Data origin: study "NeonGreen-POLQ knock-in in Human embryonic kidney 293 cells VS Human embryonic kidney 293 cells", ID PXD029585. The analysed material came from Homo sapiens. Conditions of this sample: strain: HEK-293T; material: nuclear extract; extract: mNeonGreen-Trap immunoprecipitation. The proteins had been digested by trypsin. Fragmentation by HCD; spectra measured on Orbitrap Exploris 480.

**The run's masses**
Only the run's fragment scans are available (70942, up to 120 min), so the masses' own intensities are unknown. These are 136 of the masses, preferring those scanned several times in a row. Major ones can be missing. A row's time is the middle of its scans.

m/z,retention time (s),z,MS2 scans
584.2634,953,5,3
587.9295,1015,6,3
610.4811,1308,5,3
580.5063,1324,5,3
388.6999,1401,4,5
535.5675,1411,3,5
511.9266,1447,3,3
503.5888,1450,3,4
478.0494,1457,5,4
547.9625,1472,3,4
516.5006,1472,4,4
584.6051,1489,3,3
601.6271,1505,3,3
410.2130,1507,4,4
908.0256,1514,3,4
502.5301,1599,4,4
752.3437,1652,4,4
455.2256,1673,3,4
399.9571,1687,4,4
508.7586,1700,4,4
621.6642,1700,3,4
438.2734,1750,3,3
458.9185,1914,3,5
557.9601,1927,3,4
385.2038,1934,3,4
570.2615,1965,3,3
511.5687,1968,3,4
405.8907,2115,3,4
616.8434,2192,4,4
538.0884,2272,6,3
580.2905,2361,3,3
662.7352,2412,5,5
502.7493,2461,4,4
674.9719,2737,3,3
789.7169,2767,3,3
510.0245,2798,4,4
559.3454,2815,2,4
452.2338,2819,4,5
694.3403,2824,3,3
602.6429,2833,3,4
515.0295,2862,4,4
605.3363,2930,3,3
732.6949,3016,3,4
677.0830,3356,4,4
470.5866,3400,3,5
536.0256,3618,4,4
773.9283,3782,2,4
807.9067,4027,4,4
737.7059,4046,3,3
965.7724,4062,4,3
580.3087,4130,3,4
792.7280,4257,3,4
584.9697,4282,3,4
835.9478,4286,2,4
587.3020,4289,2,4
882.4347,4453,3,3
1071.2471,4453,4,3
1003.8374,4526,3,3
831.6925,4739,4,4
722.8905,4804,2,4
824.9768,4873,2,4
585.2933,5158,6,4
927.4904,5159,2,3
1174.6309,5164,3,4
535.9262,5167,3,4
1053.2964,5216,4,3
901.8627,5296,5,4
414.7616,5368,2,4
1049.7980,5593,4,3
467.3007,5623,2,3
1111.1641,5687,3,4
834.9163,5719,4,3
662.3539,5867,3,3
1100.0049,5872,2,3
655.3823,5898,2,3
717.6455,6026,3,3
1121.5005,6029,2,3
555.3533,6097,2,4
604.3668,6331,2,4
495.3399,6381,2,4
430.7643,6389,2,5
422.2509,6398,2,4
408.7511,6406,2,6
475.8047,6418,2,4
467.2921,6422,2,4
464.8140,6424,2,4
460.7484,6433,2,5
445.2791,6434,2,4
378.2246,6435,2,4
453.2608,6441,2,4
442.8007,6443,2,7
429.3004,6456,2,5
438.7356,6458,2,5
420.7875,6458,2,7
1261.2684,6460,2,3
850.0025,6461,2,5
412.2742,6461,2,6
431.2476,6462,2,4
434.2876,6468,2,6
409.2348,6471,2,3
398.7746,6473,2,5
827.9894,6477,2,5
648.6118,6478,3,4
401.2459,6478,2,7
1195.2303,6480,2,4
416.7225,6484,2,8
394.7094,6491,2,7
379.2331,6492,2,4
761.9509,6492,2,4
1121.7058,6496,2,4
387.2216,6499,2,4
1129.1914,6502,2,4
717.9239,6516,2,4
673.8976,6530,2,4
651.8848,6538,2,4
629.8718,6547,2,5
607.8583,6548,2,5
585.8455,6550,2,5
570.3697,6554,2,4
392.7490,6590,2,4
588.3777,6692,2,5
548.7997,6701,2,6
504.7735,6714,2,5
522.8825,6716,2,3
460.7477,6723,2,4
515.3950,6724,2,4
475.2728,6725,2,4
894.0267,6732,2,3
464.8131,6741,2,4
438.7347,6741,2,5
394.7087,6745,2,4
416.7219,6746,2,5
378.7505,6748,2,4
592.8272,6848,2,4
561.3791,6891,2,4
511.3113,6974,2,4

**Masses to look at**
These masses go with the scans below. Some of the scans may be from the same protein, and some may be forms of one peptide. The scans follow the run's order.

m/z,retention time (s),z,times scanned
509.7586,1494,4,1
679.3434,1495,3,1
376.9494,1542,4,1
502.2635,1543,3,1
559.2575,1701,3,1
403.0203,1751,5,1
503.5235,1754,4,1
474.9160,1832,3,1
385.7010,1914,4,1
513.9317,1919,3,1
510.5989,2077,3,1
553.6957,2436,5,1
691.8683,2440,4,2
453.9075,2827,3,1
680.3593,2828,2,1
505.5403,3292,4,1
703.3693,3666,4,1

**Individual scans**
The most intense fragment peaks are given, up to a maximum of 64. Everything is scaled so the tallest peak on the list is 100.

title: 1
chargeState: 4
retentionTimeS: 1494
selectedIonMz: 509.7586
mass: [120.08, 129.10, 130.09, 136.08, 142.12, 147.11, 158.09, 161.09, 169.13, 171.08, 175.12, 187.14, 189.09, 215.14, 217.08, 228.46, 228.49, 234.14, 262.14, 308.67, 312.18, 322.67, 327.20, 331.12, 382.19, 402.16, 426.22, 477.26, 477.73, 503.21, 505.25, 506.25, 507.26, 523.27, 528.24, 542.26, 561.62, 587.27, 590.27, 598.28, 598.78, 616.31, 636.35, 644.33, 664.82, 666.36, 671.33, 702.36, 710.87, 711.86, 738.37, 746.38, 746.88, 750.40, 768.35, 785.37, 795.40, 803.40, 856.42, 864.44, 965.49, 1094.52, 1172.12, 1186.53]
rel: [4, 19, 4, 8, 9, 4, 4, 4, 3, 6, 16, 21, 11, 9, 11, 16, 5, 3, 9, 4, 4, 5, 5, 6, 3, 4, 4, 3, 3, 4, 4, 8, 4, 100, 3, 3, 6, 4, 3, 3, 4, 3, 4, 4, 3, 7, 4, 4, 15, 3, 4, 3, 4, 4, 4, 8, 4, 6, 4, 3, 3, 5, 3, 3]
Putative peptide: ITSENAPTKETNNIPNHR
P(correct): 99%
Protein: Pleckstrin homology domain-containing family A member 5 (PLEKHA5, Q9HAU0)
Peak labels:
* 158.09 = y1-NH3
* 161.09 = int. TS-CO
* 171.08 = int. TS-H2O
* 175.12 = y1
* 187.14 = a2
* 189.09 = int. TS
* 215.14 = b2
* 217.08 = int. SE
* 262.14 = y4²⁺
* 312.18 = y2
* 327.20 = int. PTK
* 331.12 = int. SEN
* 402.16 = int. SENA
* 426.22 = y3
* 505.25 = parent-H2O⁴⁺
* 506.25 = y4-NH3
* 523.27 = y4
* 528.24 = b5-NH3
* 598.28 = b6-H2O
* 616.31 = b6
* 636.35 = y5
* 671.33 = int. PTKETN
* 702.36 = y12-NH3²⁺
* 710.87 = y12²⁺
* 746.38 = y13²⁺
* 746.88 = y13²⁺ iso1
* 750.40 = y6
* 803.40 = y14²⁺
* 864.44 = y7
* 965.49 = y8
* 1094.52 = y9

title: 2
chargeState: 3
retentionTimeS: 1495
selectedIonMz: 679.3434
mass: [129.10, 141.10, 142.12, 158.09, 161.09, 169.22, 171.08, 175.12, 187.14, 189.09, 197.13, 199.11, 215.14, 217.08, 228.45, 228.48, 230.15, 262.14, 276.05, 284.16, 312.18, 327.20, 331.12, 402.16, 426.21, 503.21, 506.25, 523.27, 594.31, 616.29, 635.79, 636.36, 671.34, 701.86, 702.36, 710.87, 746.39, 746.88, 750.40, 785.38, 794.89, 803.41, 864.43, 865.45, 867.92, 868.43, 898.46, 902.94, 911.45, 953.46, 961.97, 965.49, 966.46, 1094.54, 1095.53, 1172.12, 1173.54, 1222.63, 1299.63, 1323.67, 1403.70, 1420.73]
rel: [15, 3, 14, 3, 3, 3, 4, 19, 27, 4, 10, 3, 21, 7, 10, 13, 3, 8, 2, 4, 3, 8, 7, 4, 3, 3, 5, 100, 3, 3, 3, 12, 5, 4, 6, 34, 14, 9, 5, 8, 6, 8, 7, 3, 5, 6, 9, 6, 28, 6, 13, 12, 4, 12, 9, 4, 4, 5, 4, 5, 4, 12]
The same neutral mass as scan 1, at another charge and at about the same time. The peaks in common include scan 1's y5, y6, y7, y8, y9, y12²⁺, y13²⁺ and y14²⁺.
Putative peptide: ITSENAPTKETNNIPNHR
P(correct): 99%
Protein: Pleckstrin homology domain-containing family A member 5 (PLEKHA5, Q9HAU0)
Peak labels:
* 158.09 = y1-NH3
* 161.09 = int. TS-CO
* 171.08 = int. TS-H2O
* 175.12 = y1
* 187.14 = a2
* 189.09 = int. TS
* 197.13 = b2-H2O
* 199.11 = int. PT
* 215.14 = b2
* 217.08 = int. SE
* 230.15 = int. TK
* 262.14 = y4²⁺
* 284.16 = b3-H2O
* 312.18 = y2
* 327.20 = int. PTK
* 331.12 = int. SEN
* 402.16 = int. SENA
* 506.25 = y4-NH3
* 523.27 = y4
* 616.29 = b6
* 636.36 = y5
* 671.34 = int. PTKETN
* 701.86 = y12-H2O²⁺
* 702.36 = y12-NH3²⁺
* 710.87 = y12²⁺
* 746.39 = y13²⁺
* 750.40 = y6
* 794.89 = y14-NH3²⁺
* 803.41 = y14²⁺
* 864.43 = y7
* 867.92 = y15²⁺
* 902.94 = y16-NH3²⁺
* 911.45 = y16²⁺
* 953.46 = y17-NH3²⁺
* 961.97 = y17²⁺
* 965.49 = y8
* 1094.54 = y9
* 1222.63 = y10
* 1323.67 = y11
* 1403.70 = y12-NH3
* 1420.73 = y12

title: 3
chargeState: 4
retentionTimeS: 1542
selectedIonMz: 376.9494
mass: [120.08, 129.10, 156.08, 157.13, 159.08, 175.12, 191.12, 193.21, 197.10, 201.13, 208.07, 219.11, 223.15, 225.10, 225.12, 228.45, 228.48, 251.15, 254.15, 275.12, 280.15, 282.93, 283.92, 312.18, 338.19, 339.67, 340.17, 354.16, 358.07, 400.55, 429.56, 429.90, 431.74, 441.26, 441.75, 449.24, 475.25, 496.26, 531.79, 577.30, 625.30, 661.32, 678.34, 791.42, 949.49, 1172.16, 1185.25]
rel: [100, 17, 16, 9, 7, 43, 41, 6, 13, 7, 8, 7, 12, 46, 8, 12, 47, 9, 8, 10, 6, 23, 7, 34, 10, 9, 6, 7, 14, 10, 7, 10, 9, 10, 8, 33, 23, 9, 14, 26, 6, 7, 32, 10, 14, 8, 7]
Putative peptide: AFSHISALTQHHR
P(correct): 99%
Protein: Zinc finger protein 883 (ZNF883, P0CG24)
Peak labels:
* 120.08 = imm(F)
* 159.08 = int. SA
* 175.12 = y1
* 191.12 = a2
* 197.10 = int. SH-CO
* 219.11 = b2
* 223.15 = int. HI-CO
* 225.10 = int. SH
* 225.12 = y3²⁺
* 251.15 = int. HI
* 275.12 = int. HH
* 312.18 = y2
* 339.67 = y5²⁺
* 400.55 = y10³⁺
* 429.56 = y11³⁺
* 429.90 = y11³⁺ iso1
* 431.74 = y7²⁺
* 449.24 = y3
* 475.25 = y8²⁺
* 531.79 = y9²⁺
* 577.30 = y4
* 625.30 = b6-H2O
* 661.32 = y5-NH3
* 678.34 = y5
* 791.42 = y6
* 949.49 = y8

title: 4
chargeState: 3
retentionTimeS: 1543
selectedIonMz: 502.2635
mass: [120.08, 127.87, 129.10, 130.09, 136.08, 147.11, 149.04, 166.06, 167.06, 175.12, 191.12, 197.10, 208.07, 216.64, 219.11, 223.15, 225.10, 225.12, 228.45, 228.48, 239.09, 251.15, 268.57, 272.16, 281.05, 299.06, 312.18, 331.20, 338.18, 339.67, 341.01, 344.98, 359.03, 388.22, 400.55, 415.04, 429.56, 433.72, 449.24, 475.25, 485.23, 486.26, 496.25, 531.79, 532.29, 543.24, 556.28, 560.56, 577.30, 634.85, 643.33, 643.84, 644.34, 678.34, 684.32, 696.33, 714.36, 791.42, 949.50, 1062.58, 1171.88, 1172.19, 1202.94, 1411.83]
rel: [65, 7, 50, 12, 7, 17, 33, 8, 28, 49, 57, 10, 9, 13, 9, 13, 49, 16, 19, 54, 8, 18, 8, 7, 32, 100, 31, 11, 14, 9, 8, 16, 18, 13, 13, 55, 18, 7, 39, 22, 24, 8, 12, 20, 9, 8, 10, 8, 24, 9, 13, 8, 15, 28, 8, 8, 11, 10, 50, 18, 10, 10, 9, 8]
Same neutral mass as scan 3, at another charge and at about the same time. Recurring here: scan 3's y5, y5²⁺, y6, y8, y8²⁺, y9²⁺, y10³⁺ and y11³⁺.
Putative peptide: AFSHISALTQHHR
P(correct): 99%
Protein: Zinc finger protein 883 (ZNF883, P0CG24)
Peak labels:
* 120.08 = imm(F)
* 175.12 = y1
* 191.12 = a2
* 219.11 = b2
* 225.12 = y3²⁺
* 272.16 = int. ISA
* 312.18 = y2
* 338.18 = int. SHI
* 339.67 = y5²⁺
* 400.55 = y10³⁺
* 429.56 = y11³⁺
* 449.24 = y3
* 475.25 = y8²⁺
* 496.25 = parent-H2O³⁺
* 531.79 = y9²⁺
* 556.28 = b5
* 577.30 = y4
* 643.33 = b6
* 643.84 = y11²⁺
* 678.34 = y5
* 696.33 = b7-H2O
* 714.36 = b7
* 791.42 = y6
* 949.50 = y8
* 1062.58 = y9

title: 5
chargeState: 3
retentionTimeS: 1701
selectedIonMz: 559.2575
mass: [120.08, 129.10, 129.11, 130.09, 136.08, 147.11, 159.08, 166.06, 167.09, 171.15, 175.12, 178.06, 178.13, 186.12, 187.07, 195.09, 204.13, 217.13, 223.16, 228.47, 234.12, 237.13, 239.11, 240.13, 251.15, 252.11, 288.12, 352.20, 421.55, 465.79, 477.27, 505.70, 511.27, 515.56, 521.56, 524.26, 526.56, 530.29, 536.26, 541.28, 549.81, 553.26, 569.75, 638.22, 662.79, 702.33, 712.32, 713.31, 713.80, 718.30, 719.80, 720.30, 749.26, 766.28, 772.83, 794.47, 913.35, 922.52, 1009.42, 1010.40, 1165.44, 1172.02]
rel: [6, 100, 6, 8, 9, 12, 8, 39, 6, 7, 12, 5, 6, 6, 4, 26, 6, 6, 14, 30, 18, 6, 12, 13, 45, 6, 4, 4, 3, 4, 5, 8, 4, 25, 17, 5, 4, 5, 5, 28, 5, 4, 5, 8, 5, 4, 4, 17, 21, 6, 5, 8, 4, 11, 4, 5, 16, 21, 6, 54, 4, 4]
Putative peptide: IHTGEKPYPCNECGK
P(correct): 99%
Protein: Zinc finger protein 883 (ZNF883, P0CG24)
Peak labels:
* 129.10 = y1-H2O
* 130.09 = y1-NH3
* 136.08 = imm(Y)
* 147.11 = y1
* 186.12 = y2-H2O
* 204.13 = y2
* 223.16 = a2
* 251.15 = b2
* 288.12 = int. TGE
* 352.20 = b3
* 505.70 = y9²⁺
* 521.56 = y14³⁺
* 553.26 = parent-H2O³⁺
* 569.75 = y10²⁺
* 662.79 = y12²⁺
* 713.31 = y13²⁺
* 772.83 = y14-H2O²⁺
* 913.35 = y8
* 1010.40 = y9

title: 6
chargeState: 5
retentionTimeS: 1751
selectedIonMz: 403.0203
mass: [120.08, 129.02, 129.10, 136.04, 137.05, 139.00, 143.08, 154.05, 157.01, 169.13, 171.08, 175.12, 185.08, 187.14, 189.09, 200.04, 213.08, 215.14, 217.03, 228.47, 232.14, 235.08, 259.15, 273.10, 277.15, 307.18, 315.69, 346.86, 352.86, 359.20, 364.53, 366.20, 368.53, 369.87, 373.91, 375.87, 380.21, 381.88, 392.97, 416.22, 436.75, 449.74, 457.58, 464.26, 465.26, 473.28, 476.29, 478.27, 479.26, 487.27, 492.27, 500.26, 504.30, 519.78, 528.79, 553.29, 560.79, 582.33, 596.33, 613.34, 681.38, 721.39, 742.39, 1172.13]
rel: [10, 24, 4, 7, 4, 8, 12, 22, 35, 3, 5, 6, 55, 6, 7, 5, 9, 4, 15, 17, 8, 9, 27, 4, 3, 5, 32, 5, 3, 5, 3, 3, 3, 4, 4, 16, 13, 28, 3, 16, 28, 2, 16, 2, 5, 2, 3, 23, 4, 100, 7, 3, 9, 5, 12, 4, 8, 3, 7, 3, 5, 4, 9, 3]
Putative peptide: RLFSHPREPALGPHGPSR
P(correct): 90%
Protein: Isoform 2 of Ribonucleoprotein PTB-binding 1 (RAVER1, Q8IY67-2)
Peak labels:
* 120.08 = imm(F)
* 175.12 = y1
* 277.15 = y5²⁺
* 359.20 = y3
* 416.22 = y4
* 457.58 = y13³⁺
* 487.27 = b4-NH3
* 504.30 = b4
* 553.29 = y5
* 596.33 = b10²⁺
* 681.38 = b12²⁺
* 721.39 = b6-NH3

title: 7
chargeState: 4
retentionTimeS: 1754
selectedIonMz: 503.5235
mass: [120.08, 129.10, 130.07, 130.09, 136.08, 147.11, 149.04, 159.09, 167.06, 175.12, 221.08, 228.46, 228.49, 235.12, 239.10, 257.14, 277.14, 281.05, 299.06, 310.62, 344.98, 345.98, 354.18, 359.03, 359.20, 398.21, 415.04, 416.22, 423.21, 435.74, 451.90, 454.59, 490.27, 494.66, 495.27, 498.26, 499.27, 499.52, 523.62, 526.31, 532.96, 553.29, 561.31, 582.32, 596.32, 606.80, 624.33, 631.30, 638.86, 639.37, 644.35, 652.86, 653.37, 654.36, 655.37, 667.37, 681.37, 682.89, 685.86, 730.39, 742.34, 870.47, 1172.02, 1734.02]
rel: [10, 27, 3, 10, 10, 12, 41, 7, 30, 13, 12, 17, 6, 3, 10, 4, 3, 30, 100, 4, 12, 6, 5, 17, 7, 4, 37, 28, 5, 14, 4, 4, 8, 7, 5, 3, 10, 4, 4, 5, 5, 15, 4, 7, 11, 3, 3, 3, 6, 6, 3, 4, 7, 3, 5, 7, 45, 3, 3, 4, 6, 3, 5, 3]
The same neutral mass as scan 6, in a different charge state and at about the same time. Shared peaks include scan 6's b10²⁺, b12²⁺, y1, y3, y4, y5 and y5²⁺.
Putative peptide: RLFSHPREPALGPHGPSR
P(correct): 90%
Protein: Isoform 2 of Ribonucleoprotein PTB-binding 1 (RAVER1, Q8IY67-2)
Peak labels:
* 120.08 = imm(F)
* 175.12 = y1
* 277.14 = y5²⁺
* 354.18 = y7²⁺
* 359.20 = y3
* 398.21 = y4-H2O
* 416.22 = y4
* 454.59 = b12³⁺
* 499.27 = parent-NH3⁴⁺
* 499.52 = parent-NH3⁴⁺ iso1
* 553.29 = y5
* 596.32 = b10²⁺
* 624.33 = b5-NH3
* 644.35 = b11-NH3²⁺
* 652.86 = b11²⁺
* 681.37 = b12²⁺
* 685.86 = y13²⁺

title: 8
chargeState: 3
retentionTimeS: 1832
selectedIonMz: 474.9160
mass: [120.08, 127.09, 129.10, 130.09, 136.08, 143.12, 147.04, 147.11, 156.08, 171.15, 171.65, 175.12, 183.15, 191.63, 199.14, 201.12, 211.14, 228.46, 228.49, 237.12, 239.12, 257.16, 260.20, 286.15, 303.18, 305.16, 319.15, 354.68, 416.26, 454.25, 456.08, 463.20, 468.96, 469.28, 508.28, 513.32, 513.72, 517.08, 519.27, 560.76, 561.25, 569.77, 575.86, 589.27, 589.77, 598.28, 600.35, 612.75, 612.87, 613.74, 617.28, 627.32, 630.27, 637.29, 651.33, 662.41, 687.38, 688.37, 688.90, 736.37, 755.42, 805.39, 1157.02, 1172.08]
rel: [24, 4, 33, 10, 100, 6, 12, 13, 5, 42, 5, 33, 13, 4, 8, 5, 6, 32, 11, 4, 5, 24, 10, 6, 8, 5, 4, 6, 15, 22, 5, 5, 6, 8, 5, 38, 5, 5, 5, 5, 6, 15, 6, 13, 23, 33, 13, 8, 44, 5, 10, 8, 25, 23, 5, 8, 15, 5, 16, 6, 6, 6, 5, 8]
Putative peptide: TYRSEVSSPIQR
P(correct): 99%
Protein: Pleckstrin homology domain-containing family A member 5 (PLEKHA5, Q9HAU0)
Peak labels:
* 136.08 = imm(Y)
* 175.12 = y1
* 237.12 = a2
* 257.16 = y4²⁺
* 286.15 = y2-NH3
* 303.18 = y2
* 319.15 = b5²⁺
* 416.26 = y3
* 513.32 = y4
* 600.35 = y5
* 637.29 = b5
* 687.38 = y6
* 736.37 = b6
* 805.39 = b7-H2O

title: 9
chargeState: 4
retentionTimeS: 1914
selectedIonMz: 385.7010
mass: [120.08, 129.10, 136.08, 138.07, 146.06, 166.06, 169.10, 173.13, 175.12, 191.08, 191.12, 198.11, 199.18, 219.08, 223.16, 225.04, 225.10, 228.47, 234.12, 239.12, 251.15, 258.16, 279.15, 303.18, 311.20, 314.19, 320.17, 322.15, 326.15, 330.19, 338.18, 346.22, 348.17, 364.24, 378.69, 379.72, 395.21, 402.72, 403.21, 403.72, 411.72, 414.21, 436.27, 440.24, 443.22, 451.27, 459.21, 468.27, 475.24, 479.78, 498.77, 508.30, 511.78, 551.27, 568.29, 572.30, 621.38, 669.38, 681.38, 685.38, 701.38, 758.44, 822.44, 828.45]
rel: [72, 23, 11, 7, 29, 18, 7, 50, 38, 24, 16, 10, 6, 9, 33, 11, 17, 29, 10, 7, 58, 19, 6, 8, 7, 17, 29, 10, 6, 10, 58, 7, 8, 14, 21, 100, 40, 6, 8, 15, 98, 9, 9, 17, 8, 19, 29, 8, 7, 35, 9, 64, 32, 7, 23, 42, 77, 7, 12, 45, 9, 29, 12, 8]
Putative peptide: AFSHTPAFIQHQR
P(correct): 90%
Protein: Zinc finger protein 883 (ZNF883, P0CG24)
Peak labels:
* 120.08 = imm(F)
* 175.12 = y1
* 191.12 = a2
* 303.18 = y2
* 440.24 = y3
* 498.77 = y8²⁺
* 551.27 = y4-NH3
* 568.29 = y4
* 681.38 = y5
* 828.45 = y6
Further peaks fit a co-eluting peptide: MSIHLIHM[Oxidation]R [z=3] - b2 219.08, y2 322.15, y3 459.21, y4 572.30, y5 685.38, y6 822.44

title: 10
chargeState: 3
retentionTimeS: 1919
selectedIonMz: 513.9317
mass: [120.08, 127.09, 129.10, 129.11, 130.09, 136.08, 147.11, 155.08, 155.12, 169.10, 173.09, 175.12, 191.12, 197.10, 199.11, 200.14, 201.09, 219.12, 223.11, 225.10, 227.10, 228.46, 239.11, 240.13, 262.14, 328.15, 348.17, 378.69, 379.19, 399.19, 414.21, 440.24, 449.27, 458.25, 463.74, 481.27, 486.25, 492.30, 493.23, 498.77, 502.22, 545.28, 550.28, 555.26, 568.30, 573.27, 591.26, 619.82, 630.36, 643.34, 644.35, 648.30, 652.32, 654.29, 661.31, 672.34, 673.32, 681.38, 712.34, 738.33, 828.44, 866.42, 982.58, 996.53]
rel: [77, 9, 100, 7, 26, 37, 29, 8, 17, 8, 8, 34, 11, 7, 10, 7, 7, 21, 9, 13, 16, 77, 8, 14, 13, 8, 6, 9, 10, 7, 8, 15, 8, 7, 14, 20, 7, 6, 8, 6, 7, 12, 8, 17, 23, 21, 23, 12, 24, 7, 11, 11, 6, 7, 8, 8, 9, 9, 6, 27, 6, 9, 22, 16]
Same neutral mass as scan 9, at another charge and at about the same time. Recurring here: scan 9's y1, y3, y4, y5, y6 and y8²⁺.
Putative peptide: AFSHTPAFIQHQR
P(correct): 99%
Protein: Zinc finger protein 883 (ZNF883, P0CG24)
Peak labels:
* 120.08 = imm(F)
* 129.11 = imm(R)
* 175.12 = y1
* 191.12 = a2
* 219.12 = b2
* 440.24 = y3
* 498.77 = y8²⁺
* 568.30 = y4
* 681.38 = y5
* 712.34 = b7
* 828.44 = y6
* 996.53 = y8

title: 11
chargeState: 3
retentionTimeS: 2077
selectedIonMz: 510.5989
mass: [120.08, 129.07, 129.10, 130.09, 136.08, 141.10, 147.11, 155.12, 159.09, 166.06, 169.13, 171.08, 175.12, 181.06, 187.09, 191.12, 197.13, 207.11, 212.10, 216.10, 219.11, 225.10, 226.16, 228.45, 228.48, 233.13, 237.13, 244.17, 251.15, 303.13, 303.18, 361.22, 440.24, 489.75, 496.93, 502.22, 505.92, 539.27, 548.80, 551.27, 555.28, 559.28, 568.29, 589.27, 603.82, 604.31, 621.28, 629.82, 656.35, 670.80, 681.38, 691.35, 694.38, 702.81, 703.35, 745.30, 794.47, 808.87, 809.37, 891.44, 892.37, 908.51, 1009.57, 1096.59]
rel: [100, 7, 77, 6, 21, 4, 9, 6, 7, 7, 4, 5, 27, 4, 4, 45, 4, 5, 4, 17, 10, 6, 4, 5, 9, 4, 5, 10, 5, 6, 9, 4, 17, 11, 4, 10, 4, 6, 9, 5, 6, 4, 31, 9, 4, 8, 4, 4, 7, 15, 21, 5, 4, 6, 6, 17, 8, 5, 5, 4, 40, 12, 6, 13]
Putative peptide: AFSQSTNLIQHQR
P(correct): 99%
Protein: Zinc finger protein 883 (ZNF883, P0CG24)
Peak labels:
* 120.08 = imm(F)
* 175.12 = y1
* 191.12 = a2
* 216.10 = int. SQ
* 219.11 = b2
* 303.13 = int. SQS
* 303.18 = y2
* 440.24 = y3
* 548.80 = y9²⁺
* 551.27 = y4-NH3
* 568.29 = y4
* 603.82 = y10-H2O²⁺
* 604.31 = y10-NH3²⁺
* 656.35 = y11²⁺
* 681.38 = y5
* 794.47 = y6
* 908.51 = y7
* 1009.57 = y8
* 1096.59 = y9

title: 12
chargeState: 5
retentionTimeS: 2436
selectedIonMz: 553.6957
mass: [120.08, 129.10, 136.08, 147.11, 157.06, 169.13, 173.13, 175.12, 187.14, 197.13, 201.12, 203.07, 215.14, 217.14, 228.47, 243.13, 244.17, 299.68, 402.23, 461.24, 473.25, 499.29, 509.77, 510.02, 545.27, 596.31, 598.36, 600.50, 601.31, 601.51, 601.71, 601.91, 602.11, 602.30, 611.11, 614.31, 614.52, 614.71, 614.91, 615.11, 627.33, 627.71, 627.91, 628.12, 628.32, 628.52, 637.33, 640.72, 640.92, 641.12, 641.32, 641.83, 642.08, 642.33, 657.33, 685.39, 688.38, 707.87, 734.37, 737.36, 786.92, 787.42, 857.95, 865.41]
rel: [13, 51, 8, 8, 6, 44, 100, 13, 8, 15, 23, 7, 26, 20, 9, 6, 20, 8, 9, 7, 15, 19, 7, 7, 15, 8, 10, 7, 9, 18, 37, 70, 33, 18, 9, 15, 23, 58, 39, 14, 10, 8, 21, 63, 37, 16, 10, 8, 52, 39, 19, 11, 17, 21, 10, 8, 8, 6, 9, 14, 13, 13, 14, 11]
Putative peptide: SLSDTAKPHIAAPFKEEEKSPVSAPK
P(correct): 90%
Protein: Krueppel-like factor 10 (KLF10, Q13118)
Peak labels:
* 120.08 = imm(F)
* 129.10 = y1-H2O
* 147.11 = y1
* 173.13 = a2
* 201.12 = b2
* 244.17 = y2
* 299.68 = y6²⁺
* 402.23 = y4
* 598.36 = y6
* 685.39 = y7
* 786.92 = y14²⁺
* 787.42 = y14²⁺ iso1
* 857.95 = y16²⁺

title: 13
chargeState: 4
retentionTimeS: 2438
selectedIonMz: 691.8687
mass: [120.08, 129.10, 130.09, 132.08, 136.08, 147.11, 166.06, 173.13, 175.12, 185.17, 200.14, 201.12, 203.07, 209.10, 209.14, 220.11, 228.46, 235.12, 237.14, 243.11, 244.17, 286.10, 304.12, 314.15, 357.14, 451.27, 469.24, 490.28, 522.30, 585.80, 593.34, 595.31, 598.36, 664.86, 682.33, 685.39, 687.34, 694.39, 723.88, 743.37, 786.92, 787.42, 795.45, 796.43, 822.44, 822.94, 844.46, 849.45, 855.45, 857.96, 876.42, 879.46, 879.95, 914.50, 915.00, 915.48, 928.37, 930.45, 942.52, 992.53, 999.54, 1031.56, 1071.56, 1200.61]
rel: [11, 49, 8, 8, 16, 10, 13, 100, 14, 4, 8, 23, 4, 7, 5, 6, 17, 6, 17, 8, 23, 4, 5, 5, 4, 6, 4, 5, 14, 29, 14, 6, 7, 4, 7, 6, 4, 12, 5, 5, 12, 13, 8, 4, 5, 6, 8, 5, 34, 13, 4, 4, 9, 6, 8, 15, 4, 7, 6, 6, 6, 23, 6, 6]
The same neutral mass as scan 12, in a different charge state and at about the same time. Recurring here: scan 12's b2, y1, y2, y6, y7, y14²⁺ and y16²⁺.
Putative peptide: SLSDTAKPHIAAPFKEEEKSPVSAPK
P(correct): 99%
Protein: Krueppel-like factor 10 (KLF10, Q13118)
Peak labels:
* 120.08 = imm(F)
* 129.10 = y1-H2O
* 130.09 = y1-NH3
* 147.11 = y1
* 173.13 = a2
* 200.14 = int. AK
* 201.12 = b2
* 203.07 = int. SD
* 235.12 = int. PH
* 244.17 = y2
* 286.10 = int. SDT-H2O
* 304.12 = int. SDT
* 469.24 = b9²⁺
* 490.28 = int. PHIAA
* 598.36 = y6
* 664.86 = y12²⁺
* 685.39 = y7
* 786.92 = y14²⁺
* 787.42 = y14²⁺ iso1
* 822.44 = y15²⁺
* 849.45 = y16-NH3²⁺
* 855.45 = y24³⁺
* 857.96 = y16²⁺
* 914.50 = y17²⁺
* 915.00 = y17²⁺ iso1
* 942.52 = y9
* 1031.56 = y19²⁺
* 1071.56 = y10
* 1200.61 = y11

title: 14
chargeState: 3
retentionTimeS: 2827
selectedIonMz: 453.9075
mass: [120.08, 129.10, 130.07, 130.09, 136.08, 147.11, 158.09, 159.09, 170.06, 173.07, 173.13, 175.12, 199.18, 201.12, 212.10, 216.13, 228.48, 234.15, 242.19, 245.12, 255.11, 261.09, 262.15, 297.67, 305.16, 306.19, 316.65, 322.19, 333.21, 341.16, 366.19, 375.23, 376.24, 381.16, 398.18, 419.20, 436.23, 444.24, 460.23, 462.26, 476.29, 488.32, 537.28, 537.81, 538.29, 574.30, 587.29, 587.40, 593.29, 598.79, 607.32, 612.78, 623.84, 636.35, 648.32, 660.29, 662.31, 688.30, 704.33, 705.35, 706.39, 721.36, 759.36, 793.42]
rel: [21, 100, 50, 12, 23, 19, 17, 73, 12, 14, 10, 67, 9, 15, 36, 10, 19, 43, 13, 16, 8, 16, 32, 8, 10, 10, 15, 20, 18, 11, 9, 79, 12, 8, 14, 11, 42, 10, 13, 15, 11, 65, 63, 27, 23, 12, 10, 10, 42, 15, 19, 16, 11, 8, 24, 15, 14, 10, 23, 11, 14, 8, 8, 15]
Putative peptide: KLPNWQMEVSK
P(correct): 99%
Protein: Krueppel-like factor 10 (KLF10, Q13118)
Peak labels:
* 129.10 = y1-H2O
* 130.09 = y1-NH3
* 147.11 = y1
* 159.09 = imm(W)
* 216.13 = y2-H2O
* 234.15 = y2
* 242.19 = b2
* 333.21 = y3
* 398.18 = int. PNW
* 444.24 = y4-H2O
* 462.26 = y4
* 593.29 = y5
* 598.79 = b10-NH3²⁺
* 704.33 = y6-NH3
* 721.36 = y6

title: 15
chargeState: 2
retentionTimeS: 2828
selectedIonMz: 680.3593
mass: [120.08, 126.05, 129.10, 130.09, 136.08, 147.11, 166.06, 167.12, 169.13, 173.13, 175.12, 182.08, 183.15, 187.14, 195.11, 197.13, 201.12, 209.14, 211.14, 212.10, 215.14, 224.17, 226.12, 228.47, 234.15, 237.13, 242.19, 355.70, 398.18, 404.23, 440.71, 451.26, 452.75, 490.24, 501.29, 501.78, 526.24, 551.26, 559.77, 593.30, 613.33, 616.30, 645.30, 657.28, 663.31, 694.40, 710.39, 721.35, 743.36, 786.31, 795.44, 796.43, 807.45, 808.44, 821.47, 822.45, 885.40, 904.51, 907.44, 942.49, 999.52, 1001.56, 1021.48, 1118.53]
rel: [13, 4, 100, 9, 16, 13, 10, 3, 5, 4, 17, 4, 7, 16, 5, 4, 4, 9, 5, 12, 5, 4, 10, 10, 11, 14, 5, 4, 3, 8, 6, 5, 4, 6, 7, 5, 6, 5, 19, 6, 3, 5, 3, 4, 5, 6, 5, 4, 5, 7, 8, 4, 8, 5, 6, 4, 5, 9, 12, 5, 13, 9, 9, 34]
The same neutral mass as scan 14, in a different charge state and at about the same time. Recurring here: scan 14's b2, y1, y2, y5 and y6.
Putative peptide: KLPNWQMEVSK
P(correct): 99%
Protein: Krueppel-like factor 10 (KLF10, Q13118)
Peak labels:
* 129.10 = y1-H2O
* 130.09 = y1-NH3
* 147.11 = y1
* 224.17 = b2-H2O
* 234.15 = y2
* 242.19 = b2
* 398.18 = int. PNW
* 526.24 = int. PNWQ
* 551.26 = y9-NH3²⁺
* 559.77 = y9²⁺
* 593.30 = y5
* 616.30 = y10²⁺
* 657.28 = int. PNWQM
* 721.35 = y6
* 907.44 = y7
* 1021.48 = y8
* 1118.53 = y9

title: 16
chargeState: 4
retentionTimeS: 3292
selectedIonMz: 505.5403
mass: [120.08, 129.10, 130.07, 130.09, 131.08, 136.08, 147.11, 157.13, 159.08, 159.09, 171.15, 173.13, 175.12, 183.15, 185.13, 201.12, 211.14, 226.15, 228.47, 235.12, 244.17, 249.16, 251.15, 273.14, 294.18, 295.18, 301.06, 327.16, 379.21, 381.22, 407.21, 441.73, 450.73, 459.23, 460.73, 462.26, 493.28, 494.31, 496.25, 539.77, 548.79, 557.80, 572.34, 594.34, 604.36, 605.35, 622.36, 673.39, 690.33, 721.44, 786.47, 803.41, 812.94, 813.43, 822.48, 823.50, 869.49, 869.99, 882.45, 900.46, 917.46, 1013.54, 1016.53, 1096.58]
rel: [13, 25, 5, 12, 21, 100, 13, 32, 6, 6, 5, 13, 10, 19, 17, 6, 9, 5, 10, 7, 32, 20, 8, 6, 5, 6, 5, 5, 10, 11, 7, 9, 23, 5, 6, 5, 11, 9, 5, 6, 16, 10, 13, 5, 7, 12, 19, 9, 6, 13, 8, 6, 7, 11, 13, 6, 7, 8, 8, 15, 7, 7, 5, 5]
Putative peptide: LAPLGRPYESLTVQLHPK
P(correct): 99%
Protein: Zinc finger and SCAN domain-containing protein 16 (ZSCAN16, Q9H4T2)
Peak labels:
* 129.10 = y1-H2O
* 130.09 = y1-NH3
* 136.08 = imm(Y)
* 147.11 = y1
* 157.13 = a2
* 185.13 = b2
* 226.15 = y2-H2O
* 244.17 = y2
* 379.21 = int. QLH
* 381.22 = y3
* 494.31 = y4
* 605.35 = y5-NH3
* 622.36 = y5
* 721.44 = y6
* 812.94 = y14²⁺
* 822.48 = y7
* 869.49 = y15²⁺
* 869.99 = y15²⁺ iso1

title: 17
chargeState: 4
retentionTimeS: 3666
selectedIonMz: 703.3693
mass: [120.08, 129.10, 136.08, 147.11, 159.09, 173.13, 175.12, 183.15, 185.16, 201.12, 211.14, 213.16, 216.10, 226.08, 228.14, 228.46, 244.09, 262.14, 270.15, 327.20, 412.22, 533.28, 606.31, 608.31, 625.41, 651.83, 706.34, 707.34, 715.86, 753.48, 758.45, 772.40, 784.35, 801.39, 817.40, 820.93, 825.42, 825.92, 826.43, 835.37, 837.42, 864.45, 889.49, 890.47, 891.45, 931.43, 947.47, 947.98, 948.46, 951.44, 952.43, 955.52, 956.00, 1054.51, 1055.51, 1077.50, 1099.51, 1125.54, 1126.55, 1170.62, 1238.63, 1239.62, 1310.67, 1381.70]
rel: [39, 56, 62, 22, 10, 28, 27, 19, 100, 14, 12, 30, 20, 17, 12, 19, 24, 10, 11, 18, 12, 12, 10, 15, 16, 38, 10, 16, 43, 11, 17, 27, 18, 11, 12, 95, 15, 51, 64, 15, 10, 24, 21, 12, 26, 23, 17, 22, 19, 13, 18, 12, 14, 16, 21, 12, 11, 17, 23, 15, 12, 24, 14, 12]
Putative peptide: KGLNVIGASDQSPLQSPSNLRDNPFR
P(correct): 90%
Protein: Pleckstrin homology domain-containing family A member 5 (PLEKHA5, Q9HAU0)
Peak labels:
* 120.08 = imm(F)
* 175.12 = y1
* 216.10 = int. GAS
* 412.22 = int. PSNL
* 533.28 = y4
* 608.31 = y10²⁺
* 625.41 = b6
* 651.83 = y11²⁺
* 707.34 = y12-NH3²⁺
* 715.86 = y12²⁺
* 772.40 = y13²⁺
* 820.93 = y14²⁺
* 864.45 = y15²⁺
* 890.47 = b18²⁺
* 947.47 = b19²⁺
* 947.98 = b19²⁺ iso1
* 955.52 = b10
* 1170.62 = b12
Further peaks fit a co-eluting peptide: VINEPTAAALAYGLDKSEDK [z=3] - y1 147.11, b2 213.16, y2 262.14, b3 327.20, y5 606.31, y9 1054.51, y10 1125.54, y11 1238.63

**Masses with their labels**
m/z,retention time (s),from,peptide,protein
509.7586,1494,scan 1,ITSENAPTKETNNIPNHR,PLEKHA5
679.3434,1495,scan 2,ITSENAPTKETNNIPNHR,PLEKHA5
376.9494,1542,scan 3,AFSHISALTQHHR,ZNF883
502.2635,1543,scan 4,AFSHISALTQHHR,ZNF883
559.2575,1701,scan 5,IHTGEKPYPCNECGK,ZNF883
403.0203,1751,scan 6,RLFSHPREPALGPHGPSR,RAVER1
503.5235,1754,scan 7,RLFSHPREPALGPHGPSR,RAVER1
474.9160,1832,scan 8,TYRSEVSSPIQR,PLEKHA5
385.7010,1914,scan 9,AFSHTPAFIQHQR,ZNF883
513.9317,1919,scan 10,AFSHTPAFIQHQR,ZNF883
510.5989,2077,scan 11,AFSQSTNLIQHQR,ZNF883
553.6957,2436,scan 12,SLSDTAKPHIAAPFKEEEKSPVSAPK,KLF10
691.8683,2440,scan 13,SLSDTAKPHIAAPFKEEEKSPVSAPK,KLF10
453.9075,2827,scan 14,KLPNWQMEVSK,KLF10
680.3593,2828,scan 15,KLPNWQMEVSK,KLF10
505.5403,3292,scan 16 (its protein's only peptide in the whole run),LAPLGRPYESLTVQLHPK,ZSCAN16 (rests on one peptide)
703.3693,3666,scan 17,KGLNVIGASDQSPLQSPSNLRDNPFR,PLEKHA5

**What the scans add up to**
- Scans 1, 2, 8 and 17: 3 peptides of Pleckstrin homology domain-containing family A member 5 (PLEKHA5, Q9HAU0). These scans cover residues 280-297, 561-572 and 922-947 of its 1116 residues.
- Scans 3, 4, 5, 9, 10 and 11: 4 peptides of Zinc finger protein 883 (ZNF883, P0CG24). These scans cover residues 77-89, 118-145 and 217-229 of its 379 residues.
- Scans 12, 13, 14 and 15: 2 peptides of Krueppel-like factor 10 (KLF10, Q13118). These scans cover residues 121-146 and 456-466 of its 480 residues.